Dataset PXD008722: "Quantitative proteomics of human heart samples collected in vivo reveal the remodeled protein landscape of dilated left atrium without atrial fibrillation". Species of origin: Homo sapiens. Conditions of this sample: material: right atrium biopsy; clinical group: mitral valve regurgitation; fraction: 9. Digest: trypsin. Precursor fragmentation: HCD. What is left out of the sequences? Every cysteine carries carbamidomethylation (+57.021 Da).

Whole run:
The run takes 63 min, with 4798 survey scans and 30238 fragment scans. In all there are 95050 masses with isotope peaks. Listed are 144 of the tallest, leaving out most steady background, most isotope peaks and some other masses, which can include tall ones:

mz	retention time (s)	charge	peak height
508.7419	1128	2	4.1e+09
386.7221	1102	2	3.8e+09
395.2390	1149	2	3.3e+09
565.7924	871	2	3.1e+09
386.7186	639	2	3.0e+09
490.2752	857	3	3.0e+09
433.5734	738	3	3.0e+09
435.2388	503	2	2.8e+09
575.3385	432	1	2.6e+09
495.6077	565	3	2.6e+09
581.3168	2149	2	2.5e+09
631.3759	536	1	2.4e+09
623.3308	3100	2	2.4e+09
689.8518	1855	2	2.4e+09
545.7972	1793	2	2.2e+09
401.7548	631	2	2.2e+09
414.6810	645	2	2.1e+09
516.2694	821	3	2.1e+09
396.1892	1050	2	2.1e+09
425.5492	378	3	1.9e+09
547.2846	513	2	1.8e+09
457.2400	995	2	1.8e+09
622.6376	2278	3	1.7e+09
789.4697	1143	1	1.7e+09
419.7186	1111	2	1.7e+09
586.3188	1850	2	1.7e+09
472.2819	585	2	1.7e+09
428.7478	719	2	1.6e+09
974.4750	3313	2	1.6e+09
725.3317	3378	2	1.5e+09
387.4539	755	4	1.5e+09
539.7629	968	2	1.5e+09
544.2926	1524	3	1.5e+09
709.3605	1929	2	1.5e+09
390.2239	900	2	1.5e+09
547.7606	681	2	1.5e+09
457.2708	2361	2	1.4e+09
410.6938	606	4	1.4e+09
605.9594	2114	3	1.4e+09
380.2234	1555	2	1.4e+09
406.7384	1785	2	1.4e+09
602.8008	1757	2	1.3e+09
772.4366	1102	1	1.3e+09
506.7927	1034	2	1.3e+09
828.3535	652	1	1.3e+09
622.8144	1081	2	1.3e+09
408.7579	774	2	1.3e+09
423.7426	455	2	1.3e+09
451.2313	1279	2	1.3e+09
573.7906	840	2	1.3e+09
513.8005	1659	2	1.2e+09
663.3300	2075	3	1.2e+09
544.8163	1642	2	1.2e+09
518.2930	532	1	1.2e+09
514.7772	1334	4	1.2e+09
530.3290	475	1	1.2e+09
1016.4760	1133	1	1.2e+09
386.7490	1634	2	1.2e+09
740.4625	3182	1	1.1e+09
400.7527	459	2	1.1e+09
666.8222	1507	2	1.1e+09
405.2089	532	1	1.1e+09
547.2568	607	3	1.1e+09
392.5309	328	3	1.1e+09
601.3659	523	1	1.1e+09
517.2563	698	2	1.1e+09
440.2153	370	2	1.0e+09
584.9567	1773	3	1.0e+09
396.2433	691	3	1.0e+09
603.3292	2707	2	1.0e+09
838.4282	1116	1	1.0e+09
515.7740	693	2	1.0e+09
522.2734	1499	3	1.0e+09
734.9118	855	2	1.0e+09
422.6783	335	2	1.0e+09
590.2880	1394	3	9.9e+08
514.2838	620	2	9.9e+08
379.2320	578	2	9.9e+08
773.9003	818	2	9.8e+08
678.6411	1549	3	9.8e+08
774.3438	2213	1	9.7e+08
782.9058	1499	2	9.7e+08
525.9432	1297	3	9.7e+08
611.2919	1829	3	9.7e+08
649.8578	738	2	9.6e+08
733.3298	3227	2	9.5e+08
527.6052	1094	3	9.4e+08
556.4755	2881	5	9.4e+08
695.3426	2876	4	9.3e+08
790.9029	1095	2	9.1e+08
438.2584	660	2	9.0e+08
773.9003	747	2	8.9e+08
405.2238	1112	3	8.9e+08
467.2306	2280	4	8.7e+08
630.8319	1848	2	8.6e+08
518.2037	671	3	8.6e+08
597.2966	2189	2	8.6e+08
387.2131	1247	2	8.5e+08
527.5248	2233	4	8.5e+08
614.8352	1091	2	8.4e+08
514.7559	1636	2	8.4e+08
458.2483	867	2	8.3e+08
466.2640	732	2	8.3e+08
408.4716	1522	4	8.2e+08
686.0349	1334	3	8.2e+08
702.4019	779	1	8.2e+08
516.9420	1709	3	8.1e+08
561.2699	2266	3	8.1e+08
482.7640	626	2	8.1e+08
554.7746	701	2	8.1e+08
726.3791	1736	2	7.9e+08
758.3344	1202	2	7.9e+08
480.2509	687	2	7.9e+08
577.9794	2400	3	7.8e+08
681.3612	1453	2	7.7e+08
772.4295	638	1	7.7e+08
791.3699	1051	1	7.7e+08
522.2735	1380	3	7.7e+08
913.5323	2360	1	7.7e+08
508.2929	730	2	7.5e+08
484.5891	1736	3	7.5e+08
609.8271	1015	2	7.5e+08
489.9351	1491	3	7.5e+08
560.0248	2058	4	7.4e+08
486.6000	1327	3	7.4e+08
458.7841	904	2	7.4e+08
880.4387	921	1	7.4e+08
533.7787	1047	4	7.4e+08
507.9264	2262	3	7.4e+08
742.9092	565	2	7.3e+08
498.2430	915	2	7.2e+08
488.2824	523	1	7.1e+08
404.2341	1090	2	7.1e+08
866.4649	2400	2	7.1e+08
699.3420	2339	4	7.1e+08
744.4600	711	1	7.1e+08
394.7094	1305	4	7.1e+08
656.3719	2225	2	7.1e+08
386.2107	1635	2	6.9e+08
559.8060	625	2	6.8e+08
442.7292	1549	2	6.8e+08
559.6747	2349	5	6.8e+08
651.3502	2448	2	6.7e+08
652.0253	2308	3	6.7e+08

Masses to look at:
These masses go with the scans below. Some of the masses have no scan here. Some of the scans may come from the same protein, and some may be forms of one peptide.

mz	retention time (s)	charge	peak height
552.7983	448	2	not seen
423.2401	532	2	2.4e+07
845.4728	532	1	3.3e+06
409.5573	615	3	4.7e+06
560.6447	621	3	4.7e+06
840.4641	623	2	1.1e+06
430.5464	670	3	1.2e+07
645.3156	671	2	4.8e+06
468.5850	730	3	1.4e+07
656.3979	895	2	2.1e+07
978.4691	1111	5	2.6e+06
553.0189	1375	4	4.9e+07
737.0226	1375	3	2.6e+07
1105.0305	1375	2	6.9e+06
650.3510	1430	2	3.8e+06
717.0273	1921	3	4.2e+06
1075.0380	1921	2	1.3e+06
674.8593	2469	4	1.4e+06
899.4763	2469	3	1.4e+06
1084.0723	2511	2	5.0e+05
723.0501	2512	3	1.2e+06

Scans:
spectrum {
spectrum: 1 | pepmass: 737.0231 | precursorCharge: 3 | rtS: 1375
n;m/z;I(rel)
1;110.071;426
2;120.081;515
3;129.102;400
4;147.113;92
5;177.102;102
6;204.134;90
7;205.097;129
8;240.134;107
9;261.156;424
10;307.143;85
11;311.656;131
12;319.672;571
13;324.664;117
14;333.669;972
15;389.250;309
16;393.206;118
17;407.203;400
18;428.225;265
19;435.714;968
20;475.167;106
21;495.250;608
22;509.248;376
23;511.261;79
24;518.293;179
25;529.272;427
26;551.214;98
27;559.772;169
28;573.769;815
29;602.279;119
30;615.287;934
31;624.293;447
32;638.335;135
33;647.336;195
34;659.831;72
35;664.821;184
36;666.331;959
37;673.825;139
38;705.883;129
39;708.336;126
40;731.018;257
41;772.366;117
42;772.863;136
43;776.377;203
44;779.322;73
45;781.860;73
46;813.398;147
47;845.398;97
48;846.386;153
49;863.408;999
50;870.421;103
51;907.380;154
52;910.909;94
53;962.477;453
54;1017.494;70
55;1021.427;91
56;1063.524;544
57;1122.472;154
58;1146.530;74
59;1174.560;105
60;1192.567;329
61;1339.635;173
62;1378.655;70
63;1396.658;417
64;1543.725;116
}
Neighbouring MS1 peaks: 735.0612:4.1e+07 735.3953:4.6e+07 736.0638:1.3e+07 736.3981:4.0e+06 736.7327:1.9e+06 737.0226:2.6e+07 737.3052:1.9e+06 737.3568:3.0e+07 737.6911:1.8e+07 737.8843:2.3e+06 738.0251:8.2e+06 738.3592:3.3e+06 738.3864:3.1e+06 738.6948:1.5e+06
Assignments: 147.11 y1, 204.13 y2, 261.16 y3, 389.25 y4, 518.29 y5, 647.34 y6, 776.38 y7, 863.41 y8, 962.48 y9, 1063.52 y10, 1192.57 y11, 1339.64 y12, 1396.66 y13, 1543.73 y14, 772.37 y14++, 428.23 b4, 529.27 b5, 666.33 b6, 333.67 b6++, 813.40 b7, 407.20 b7++, 870.42 b8, 435.71 b8++, 1017.49 b9, 509.25 b9++, 1146.53 b10, 573.77 b10++, 624.29 b11++, 673.83 b12++, 781.86 b14++, 846.39 b15++, 910.91 b16++, 129.10 y1-H2O, 845.40 y8-H2O, 1174.56 y11-H2O, 1378.66 y13-H2O, 511.26 b5-H2O, 324.66 b6-H2O++, 615.29 b11-H2O++, 664.82 b12-H2O++, 708.34 b13-H2O++, 772.86 b14-H2O++, 638.34 a6, 731.02 prec-H2O+++, 475.17 int SEEE, 110.07 imm. H, 120.08 imm. F
Leading candidate: RAAETHFGFETVSEEEKGGK (0.99)
From: 2-methoxy-6-polyprenyl-1,4-benzoquinol methylase, mitochondrial (COQ5, Q5HYK3)
Likely co-fragmented peptide: GFM[+15.9949]TNGADIDECK (2+, m/z 737.30): 205.10 b2, 307.14 y2, 551.21 y4, 779.32 y6, 907.38 y8, 1021.43 y9, 1122.47 y10

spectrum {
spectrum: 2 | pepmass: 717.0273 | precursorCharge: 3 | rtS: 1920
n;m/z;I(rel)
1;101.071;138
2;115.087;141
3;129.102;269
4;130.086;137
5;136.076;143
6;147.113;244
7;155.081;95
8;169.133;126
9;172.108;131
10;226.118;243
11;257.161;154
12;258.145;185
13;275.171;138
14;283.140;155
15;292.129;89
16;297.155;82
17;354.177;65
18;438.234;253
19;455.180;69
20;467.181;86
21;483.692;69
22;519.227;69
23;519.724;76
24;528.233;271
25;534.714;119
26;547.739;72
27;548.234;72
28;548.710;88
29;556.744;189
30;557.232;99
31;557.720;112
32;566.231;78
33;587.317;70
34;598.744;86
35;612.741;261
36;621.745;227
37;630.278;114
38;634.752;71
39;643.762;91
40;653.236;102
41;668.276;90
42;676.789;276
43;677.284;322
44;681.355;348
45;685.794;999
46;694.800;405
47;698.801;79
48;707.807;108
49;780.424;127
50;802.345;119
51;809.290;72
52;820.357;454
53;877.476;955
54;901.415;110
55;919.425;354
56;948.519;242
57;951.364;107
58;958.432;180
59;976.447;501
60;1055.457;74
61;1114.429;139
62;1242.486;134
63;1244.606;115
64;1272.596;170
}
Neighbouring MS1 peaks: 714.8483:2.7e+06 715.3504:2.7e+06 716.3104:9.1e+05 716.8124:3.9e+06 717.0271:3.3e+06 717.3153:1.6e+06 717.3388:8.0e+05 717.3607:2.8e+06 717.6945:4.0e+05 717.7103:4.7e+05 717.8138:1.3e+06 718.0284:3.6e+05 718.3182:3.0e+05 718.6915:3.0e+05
Assignments: 147.11 y1, 275.17 y2, 438.23 y3, 681.36 y6, 780.42 y7, 877.48 y8, 948.52 y9, 587.32 y11++, 820.36 b7, 919.43 b8, 976.45 b9, 1272.60 b12, 129.10 y1-H2O, 130.09 y1-NH3, 257.16 y2-H2O, 258.15 y2-NH3, 802.35 b7-H2O, 901.42 b8-H2O, 958.43 b9-H2O, 1244.61 a12, 155.08 int GP, 226.12 int PQ, 283.14 int GPQ, 292.13 int YQ, 297.16 int PQA, 354.18 int GPQA, 101.07 imm. Q, 136.08 imm. Y
Leading candidate: ESGRFQDVGPQAPVGSVYQK (0.99)
From: Drebrin-like protein (DBNL, Q9UJU6)

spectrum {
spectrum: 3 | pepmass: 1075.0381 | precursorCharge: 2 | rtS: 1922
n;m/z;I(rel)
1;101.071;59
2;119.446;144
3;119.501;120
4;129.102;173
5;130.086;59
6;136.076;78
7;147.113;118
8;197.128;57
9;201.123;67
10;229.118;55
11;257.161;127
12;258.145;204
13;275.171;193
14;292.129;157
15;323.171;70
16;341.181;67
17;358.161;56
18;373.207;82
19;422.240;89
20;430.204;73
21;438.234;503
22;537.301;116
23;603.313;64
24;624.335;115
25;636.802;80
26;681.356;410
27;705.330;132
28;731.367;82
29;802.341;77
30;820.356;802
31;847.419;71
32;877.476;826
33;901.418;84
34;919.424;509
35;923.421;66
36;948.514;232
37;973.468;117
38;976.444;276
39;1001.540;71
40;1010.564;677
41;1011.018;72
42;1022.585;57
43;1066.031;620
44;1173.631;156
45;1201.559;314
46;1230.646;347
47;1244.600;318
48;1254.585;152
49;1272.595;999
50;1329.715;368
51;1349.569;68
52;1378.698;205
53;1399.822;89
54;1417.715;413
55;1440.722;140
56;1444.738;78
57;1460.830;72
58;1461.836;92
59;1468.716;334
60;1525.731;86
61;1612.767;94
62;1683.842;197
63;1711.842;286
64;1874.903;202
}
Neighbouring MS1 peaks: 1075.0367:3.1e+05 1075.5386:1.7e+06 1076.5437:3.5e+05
Same neutral mass as scan 2, at another charge and at about the same time. Recurring here: that scan's b9, b12, y1, y2, y3, y6, y8 and y9.
Assignments: 147.11 y1, 275.17 y2, 438.23 y3, 537.30 y4, 624.34 y5, 681.36 y6, 877.48 y8, 948.51 y9, 1173.63 y11, 1230.65 y12, 1329.72 y13, 1444.74 y14, 430.20 b4, 705.33 b6, 820.36 b7, 919.42 b8, 976.44 b9, 1201.56 b11, 1272.60 b12, 636.80 b12++, 1468.72 b14, 1525.73 b15, 1612.77 b16, 1711.84 b17, 1874.90 b18, 129.10 y1-H2O, 130.09 y1-NH3, 257.16 y2-H2O, 258.15 y2-NH3, 802.34 b7-H2O, 901.42 b8-H2O, 1254.59 b12-H2O, 847.42 b17-H2O++, 1244.60 a12, 1440.72 a14, 1683.84 a17, 1066.03 prec-H2O++, 197.13 int PV, 292.13 int YQ, 341.18 int PVGS, 603.31 int PVGSVY, 101.07 imm. Q, 136.08 imm. Y
Leading candidate: ESGRFQDVGPQAPVGSVYQK (0.99)
From: Drebrin-like protein (DBNL, Q9UJU6)

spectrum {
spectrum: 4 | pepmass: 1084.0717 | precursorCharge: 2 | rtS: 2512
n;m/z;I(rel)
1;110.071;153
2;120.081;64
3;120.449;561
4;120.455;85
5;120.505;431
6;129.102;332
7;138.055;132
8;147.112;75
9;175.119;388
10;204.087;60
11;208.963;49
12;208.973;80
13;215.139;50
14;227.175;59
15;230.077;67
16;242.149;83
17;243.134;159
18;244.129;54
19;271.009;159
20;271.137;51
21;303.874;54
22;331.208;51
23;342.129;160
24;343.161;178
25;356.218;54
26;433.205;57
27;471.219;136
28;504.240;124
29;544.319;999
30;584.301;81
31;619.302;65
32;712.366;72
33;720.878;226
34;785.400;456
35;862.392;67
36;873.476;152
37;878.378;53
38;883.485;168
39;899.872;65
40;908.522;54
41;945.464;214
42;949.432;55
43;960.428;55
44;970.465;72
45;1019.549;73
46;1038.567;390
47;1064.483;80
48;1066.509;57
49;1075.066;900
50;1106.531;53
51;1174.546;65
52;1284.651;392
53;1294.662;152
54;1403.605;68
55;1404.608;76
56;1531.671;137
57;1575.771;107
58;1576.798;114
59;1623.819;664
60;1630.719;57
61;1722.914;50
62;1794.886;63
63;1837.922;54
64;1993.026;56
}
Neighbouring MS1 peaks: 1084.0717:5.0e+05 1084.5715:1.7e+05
Assignments: 175.12 y1, 331.21 y3, 544.32 y5, 873.48 y8, 1284.65 y12, 720.88 y13++, 785.40 y14++, 1019.55 y18++, 243.13 b2, 356.22 b3, 883.49 b7, 1294.66 b11, 1623.82 b14, 1993.03 b18, 712.37 y13-NH3++, 1794.89 y16-NH3, 215.14 a2, 1075.07 prec-H2O++, 227.18 int II
Leading candidate: EIIIEERPGQELTDVNGVR (0.99)
From: Methylthioribose-1-phosphate isomerase (MRI1, Q9BV20)

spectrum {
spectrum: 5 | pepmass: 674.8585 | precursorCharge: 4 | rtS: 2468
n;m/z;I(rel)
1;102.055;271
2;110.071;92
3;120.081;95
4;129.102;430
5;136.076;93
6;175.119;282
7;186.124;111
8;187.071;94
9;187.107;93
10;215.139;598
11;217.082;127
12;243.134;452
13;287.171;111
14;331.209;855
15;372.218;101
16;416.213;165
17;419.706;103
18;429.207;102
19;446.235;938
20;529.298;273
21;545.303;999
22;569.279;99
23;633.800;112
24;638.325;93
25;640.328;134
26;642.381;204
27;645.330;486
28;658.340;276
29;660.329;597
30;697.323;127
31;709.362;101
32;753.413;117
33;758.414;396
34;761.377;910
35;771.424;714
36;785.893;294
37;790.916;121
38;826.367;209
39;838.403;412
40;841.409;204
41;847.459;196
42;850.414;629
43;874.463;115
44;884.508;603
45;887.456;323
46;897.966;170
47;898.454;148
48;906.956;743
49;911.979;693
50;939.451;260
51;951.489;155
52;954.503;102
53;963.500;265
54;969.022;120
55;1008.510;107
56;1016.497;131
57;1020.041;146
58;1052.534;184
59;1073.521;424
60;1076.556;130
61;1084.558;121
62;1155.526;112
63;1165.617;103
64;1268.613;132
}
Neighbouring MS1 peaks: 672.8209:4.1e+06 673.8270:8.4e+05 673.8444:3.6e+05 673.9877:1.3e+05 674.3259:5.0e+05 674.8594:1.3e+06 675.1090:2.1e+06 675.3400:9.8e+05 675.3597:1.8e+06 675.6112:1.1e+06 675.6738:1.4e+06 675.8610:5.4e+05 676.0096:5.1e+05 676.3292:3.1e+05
Assignments: 175.12 y1, 331.21 y3, 446.24 y4, 545.30 y5, 660.33 y6, 761.38 y7, 874.46 y8, 785.89 y14++, 850.41 y15++, 906.96 y16++, 963.50 y17++, 1020.04 y18++, 1084.56 y19++, 243.13 b2, 529.30 b5, 658.34 b6, 771.42 b7, 884.51 b8, 847.46 b15++, 911.98 b16++, 1076.56 b19++, 429.21 y4-NH3, 1268.61 y12-NH3, 841.41 y15-H2O++, 640.33 b6-H2O, 753.41 b7-H2O, 215.14 a2, 186.12 int GK, 217.08 int TD, 287.17 int TGK, 416.21 int ETGK, 102.06 imm. E
Leading candidate: LETGKEIIIEERPGQELTDVN[+0.9840]GVR (0.99)
From: Methylthioribose-1-phosphate isomerase (MRI1, Q9BV20)

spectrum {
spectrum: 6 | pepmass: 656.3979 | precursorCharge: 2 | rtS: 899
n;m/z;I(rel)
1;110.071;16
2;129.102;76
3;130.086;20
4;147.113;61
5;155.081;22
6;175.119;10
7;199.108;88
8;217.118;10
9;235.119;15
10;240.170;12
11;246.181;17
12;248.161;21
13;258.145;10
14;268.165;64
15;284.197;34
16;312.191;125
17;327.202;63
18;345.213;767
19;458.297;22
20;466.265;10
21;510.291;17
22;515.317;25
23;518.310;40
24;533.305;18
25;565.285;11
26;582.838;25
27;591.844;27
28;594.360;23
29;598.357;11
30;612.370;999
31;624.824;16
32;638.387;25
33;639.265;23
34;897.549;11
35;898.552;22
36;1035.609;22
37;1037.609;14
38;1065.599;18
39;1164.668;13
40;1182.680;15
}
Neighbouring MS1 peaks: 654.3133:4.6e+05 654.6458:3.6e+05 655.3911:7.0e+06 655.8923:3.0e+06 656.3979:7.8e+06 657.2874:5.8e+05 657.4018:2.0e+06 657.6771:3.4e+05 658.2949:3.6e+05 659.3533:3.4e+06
Assignments: 147.11 y1, 246.18 y2, 897.55 y8, 129.10 y1-H2O, 130.09 y1-NH3, 1164.67 y10-NH3, 582.84 y10-NH3++, 110.07 imm. H, 898.55 y8 isotope
Leading candidate: KFHGDRIPIVK isolated at M+2 (0.45); alternatively TPLTRTPAKPTK isolated at M+1 (0.30); alternatively something unlisted (0.25)
From: Beta-1,3-glucosyltransferase (B3GLCT, Q6Y288), if the peptide is right

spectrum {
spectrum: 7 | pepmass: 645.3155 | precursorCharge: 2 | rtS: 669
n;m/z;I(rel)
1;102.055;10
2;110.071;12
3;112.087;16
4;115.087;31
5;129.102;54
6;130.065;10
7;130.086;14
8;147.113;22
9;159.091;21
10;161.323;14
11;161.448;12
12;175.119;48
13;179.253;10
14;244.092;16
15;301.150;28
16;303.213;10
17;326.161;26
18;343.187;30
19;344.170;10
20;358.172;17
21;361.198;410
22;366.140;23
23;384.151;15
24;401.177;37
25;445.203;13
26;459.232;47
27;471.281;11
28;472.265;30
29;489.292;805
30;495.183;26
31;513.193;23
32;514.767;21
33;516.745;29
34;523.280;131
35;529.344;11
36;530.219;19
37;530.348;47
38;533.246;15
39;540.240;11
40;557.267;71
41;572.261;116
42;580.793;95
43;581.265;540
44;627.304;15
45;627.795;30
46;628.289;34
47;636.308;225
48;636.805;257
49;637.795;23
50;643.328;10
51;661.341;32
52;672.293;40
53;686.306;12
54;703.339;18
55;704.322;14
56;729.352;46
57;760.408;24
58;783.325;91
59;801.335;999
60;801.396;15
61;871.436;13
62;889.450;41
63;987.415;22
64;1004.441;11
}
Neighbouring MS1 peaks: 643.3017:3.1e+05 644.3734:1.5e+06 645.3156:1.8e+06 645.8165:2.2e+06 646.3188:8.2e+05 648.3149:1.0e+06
Assignments: 147.11 y1, 303.21 y2, 489.29 y3, 661.34 y5, 760.41 y6, 889.45 y7, 523.28 y8++, 580.79 y9++, 401.18 b3, 530.22 b4, 686.31 b6, 801.34 b7, 987.42 b8, 572.26 b9++, 129.10 y1-H2O, 130.09 y1-NH3, 471.28 y3-H2O, 472.27 y3-NH3, 643.33 y5-H2O, 871.44 y7-H2O, 514.77 y8-NH3++, 384.15 b3-NH3, 513.19 b4-NH3, 783.33 b7-H2O, 102.06 a1, 636.31 prec-H2O++, 636.81 prec-NH3++, 343.19 int WR, 112.09 imm. R-NH3, 159.09 imm. W
Leading candidate: EN[+0.9840]REVGDWRK (0.90)
From: Troponin I, cardiac muscle (TNNI3, P19429)

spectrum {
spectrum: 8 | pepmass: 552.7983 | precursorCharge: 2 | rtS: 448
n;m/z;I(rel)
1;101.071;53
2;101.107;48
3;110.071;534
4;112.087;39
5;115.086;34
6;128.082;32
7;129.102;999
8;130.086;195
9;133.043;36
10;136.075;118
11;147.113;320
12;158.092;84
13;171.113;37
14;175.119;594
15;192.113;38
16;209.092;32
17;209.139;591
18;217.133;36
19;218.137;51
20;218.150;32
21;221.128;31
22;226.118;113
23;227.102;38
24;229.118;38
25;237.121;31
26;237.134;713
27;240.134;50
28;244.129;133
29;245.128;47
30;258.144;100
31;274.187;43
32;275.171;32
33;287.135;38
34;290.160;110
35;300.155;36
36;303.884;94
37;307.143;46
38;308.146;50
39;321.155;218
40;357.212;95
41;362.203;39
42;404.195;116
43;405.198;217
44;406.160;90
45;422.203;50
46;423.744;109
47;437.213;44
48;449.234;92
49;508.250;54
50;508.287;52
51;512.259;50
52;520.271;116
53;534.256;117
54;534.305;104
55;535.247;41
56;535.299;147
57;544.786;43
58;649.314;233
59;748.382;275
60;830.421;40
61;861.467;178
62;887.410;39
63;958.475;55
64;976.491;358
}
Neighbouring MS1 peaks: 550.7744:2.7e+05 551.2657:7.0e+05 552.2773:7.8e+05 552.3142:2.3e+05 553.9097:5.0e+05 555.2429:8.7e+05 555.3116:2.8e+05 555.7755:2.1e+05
Assignments: 147.11 y1, 275.17 y2, 362.20 y3, 449.23 y4, 520.27 y5, 649.31 y6, 748.38 y7, 861.47 y8, 976.49 y9, 244.13 b2, 357.21 b3, 830.42 b8, 958.48 b9, 129.10 y1-H2O, 130.09 y1-NH3, 258.14 y2-NH3, 226.12 b2-H2O, 227.10 b2-NH3, 101.11 a1, 300.16 int VEA, 101.07 imm. Q
Leading candidate: KDIVEASSQK (0.99)
From: Cap-specific mRNA (nucleoside-2'-O-)-methyltransferase 1 (CMTR1, Q8N1G2)

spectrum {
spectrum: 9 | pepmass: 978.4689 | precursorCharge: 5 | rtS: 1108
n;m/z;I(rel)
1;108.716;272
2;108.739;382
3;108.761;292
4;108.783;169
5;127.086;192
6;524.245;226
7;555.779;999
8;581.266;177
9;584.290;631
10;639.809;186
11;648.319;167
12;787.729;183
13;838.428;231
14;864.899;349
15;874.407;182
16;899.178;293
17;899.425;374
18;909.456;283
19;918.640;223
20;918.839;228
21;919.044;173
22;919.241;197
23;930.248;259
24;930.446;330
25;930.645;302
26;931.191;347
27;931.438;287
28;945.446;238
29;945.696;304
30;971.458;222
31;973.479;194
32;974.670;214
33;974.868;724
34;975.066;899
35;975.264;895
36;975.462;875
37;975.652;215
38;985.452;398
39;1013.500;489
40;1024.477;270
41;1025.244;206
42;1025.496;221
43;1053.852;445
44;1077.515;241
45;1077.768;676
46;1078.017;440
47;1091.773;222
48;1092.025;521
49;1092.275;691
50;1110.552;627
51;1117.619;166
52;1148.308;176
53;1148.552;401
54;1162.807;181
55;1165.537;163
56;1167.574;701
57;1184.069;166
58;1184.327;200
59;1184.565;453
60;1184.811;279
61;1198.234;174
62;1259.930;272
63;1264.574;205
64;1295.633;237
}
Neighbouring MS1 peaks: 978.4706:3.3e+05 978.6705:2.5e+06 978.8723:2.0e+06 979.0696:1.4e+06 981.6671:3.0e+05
Assignments: no ion series assigned
Leading candidate: unknown

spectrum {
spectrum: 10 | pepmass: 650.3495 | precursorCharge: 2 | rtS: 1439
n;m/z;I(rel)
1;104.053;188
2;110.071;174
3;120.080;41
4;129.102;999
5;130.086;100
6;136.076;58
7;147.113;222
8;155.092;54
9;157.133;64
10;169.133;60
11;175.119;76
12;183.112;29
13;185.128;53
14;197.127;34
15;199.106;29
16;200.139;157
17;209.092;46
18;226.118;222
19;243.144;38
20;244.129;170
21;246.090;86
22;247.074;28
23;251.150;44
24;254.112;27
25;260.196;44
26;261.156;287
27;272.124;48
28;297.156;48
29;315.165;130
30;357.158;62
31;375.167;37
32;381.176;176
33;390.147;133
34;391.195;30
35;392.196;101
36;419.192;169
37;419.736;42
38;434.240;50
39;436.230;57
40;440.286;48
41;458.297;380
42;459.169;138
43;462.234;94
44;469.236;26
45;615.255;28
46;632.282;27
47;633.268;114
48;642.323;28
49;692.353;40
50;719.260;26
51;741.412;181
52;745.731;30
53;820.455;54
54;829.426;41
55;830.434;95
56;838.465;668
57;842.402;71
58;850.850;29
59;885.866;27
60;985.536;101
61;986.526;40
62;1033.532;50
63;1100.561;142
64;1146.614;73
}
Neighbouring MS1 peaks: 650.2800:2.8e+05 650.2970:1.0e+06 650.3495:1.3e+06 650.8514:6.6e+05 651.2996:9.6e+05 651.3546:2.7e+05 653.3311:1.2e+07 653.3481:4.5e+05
Assignments: 147.11 y1, 260.20 y2, 458.30 y4, 741.41 y7, 838.47 y8, 419.74 y8++, 985.54 y9, 1100.56 y10, 200.14 b2, 315.17 b3, 462.23 b4, 842.40 b8, 129.10 y1-H2O, 130.09 y1-NH3, 440.29 y4-H2O, 820.46 y8-H2O, 183.11 b2-NH3, 297.16 b3-H2O, 434.24 a4, 381.18 int PPAD, 391.20 int KDF, 120.08 imm. F
Leading candidate: AKDFPPADPTIK (0.99)
From: Glutathione S-transferase theta-1 (GSTT1, P30711)

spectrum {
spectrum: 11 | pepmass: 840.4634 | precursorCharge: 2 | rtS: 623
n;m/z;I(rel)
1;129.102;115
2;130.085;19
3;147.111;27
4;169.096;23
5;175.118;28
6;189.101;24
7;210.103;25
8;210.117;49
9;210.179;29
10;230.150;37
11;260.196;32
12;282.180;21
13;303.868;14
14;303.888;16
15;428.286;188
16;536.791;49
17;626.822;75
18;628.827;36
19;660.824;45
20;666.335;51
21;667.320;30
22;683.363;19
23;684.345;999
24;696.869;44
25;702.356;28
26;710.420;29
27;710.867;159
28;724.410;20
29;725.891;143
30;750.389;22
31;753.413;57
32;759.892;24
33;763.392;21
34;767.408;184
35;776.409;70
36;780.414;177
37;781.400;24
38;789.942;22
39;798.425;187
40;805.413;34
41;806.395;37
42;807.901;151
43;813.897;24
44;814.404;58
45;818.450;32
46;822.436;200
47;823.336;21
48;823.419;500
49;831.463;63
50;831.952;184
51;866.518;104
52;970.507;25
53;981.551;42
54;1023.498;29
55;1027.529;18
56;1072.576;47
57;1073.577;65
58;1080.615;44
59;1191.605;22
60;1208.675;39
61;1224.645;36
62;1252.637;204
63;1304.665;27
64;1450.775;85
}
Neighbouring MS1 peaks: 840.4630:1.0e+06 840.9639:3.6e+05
Assignments: 147.11 y1, 260.20 y2, 428.29 y4, 710.42 y7, 866.52 y8, 981.55 y9, 1080.62 y10, 1208.68 y11, 1450.78 y14, 725.89 y14++, 789.94 y15++, 230.15 b2, 814.40 b8, 970.51 b9, 1027.53 b10, 1252.64 b12, 626.82 b12++, 710.87 b14++, 767.41 b15++, 129.10 y1-H2O, 130.09 y1-NH3, 702.36 b14-NH3++, 1224.65 a12, 831.46 prec-H2O++, 831.95 prec-NH3++, 282.18 int PAL
Leading candidate: TKGGQQVDRGPQPALK (0.99)
From: Protein phosphatase Slingshot homolog 3 (SSH3, Q8TE77)

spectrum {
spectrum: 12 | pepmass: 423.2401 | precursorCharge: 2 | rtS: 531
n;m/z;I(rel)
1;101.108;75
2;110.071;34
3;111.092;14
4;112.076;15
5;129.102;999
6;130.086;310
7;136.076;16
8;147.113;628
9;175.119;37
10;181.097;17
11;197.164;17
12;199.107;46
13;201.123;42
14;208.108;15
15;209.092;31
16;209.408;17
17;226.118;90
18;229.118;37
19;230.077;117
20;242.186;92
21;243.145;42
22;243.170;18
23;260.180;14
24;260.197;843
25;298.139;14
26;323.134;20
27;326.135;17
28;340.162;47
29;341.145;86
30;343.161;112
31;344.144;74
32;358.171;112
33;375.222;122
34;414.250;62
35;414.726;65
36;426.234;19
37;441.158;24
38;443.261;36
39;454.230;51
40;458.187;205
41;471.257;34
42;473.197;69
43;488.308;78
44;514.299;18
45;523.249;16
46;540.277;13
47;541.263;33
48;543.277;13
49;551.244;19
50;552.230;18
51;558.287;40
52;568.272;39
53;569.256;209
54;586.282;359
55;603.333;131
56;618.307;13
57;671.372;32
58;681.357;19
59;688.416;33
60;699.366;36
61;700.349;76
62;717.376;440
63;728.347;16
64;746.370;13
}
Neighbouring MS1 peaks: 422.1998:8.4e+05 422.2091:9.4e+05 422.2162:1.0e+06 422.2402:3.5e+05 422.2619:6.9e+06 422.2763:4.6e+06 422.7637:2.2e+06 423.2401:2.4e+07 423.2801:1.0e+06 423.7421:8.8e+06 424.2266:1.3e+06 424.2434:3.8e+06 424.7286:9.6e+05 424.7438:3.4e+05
Assignments: 147.11 y1, 260.20 y2, 375.22 y3, 488.31 y4, 603.33 y5, 717.38 y6, 243.15 b2, 358.17 b3, 471.26 b4, 586.28 b5, 699.37 b6, 129.10 y1-H2O, 130.09 y1-NH3, 242.19 y2-H2O, 243.17 y2-NH3, 700.35 y6-NH3, 226.12 b2-NH3, 340.16 b3-H2O, 341.15 b3-NH3, 454.23 b4-NH3, 568.27 b5-H2O, 569.26 b5-NH3, 681.36 b6-H2O, 101.11 a1, 443.26 a4, 558.29 a5, 671.37 a6, 414.73 prec-NH3++, 201.12 int DI-CO, 229.12 int DI, 230.08 int ND, 343.16 int NDI, 344.14 int DID, 458.19 int NDID
Leading candidate: KNDIDLK (0.99)
From: Beta-1,3-glucosyltransferase (B3GLCT, Q6Y288)

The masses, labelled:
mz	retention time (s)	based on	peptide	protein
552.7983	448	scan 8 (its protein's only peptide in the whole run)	KDIVEASSQK	CMTR1 (rests on one peptide)
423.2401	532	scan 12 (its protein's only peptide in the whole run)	KNDIDLK	B3GLCT (rests on one peptide)
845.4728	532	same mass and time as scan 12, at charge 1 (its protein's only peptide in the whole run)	KNDIDLK	B3GLCT (rests on one peptide)
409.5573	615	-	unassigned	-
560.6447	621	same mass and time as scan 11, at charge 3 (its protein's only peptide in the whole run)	TKGGQQVDRGPQPALK	SSH3 (rests on one peptide)
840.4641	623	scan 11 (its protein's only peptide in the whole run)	TKGGQQVDRGPQPALK	SSH3 (rests on one peptide)
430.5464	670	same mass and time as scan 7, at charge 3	EN[+0.9840]REVGDWRK	TNNI3
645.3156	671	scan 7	EN[+0.9840]REVGDWRK	TNNI3
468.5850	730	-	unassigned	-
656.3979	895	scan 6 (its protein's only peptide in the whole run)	KFHGDRIPIVK isolated at M+2 (only a guess)	B3GLCT, if the peptide is right (rests on one peptide)
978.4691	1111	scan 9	unassigned	-
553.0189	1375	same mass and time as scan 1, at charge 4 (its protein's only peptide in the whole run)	RAAETHFGFETVSEEEKGGK	COQ5 (rests on one peptide)
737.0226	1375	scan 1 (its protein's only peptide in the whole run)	RAAETHFGFETVSEEEKGGK	COQ5 (rests on one peptide)
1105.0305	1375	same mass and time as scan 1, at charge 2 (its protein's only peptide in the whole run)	RAAETHFGFETVSEEEKGGK	COQ5 (rests on one peptide)
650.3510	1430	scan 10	AKDFPPADPTIK	GSTT1
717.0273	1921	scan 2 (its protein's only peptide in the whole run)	ESGRFQDVGPQAPVGSVYQK	DBNL (rests on one peptide)
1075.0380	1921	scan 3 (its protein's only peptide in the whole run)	ESGRFQDVGPQAPVGSVYQK	DBNL (rests on one peptide)
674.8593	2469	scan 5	LETGKEIIIEERPGQELTDVN[+0.9840]GVR	MRI1
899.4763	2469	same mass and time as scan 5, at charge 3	LETGKEIIIEERPGQELTDVN[+0.9840]GVR	MRI1
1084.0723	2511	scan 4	EIIIEERPGQELTDVNGVR	MRI1
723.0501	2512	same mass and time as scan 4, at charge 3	EIIIEERPGQELTDVNGVR	MRI1

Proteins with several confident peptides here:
- Scans 4 and 5: 2 peptides of Methylthioribose-1-phosphate isomerase (MRI1, Q9BV20). These scans cover residues 289-312 of its 369 residues.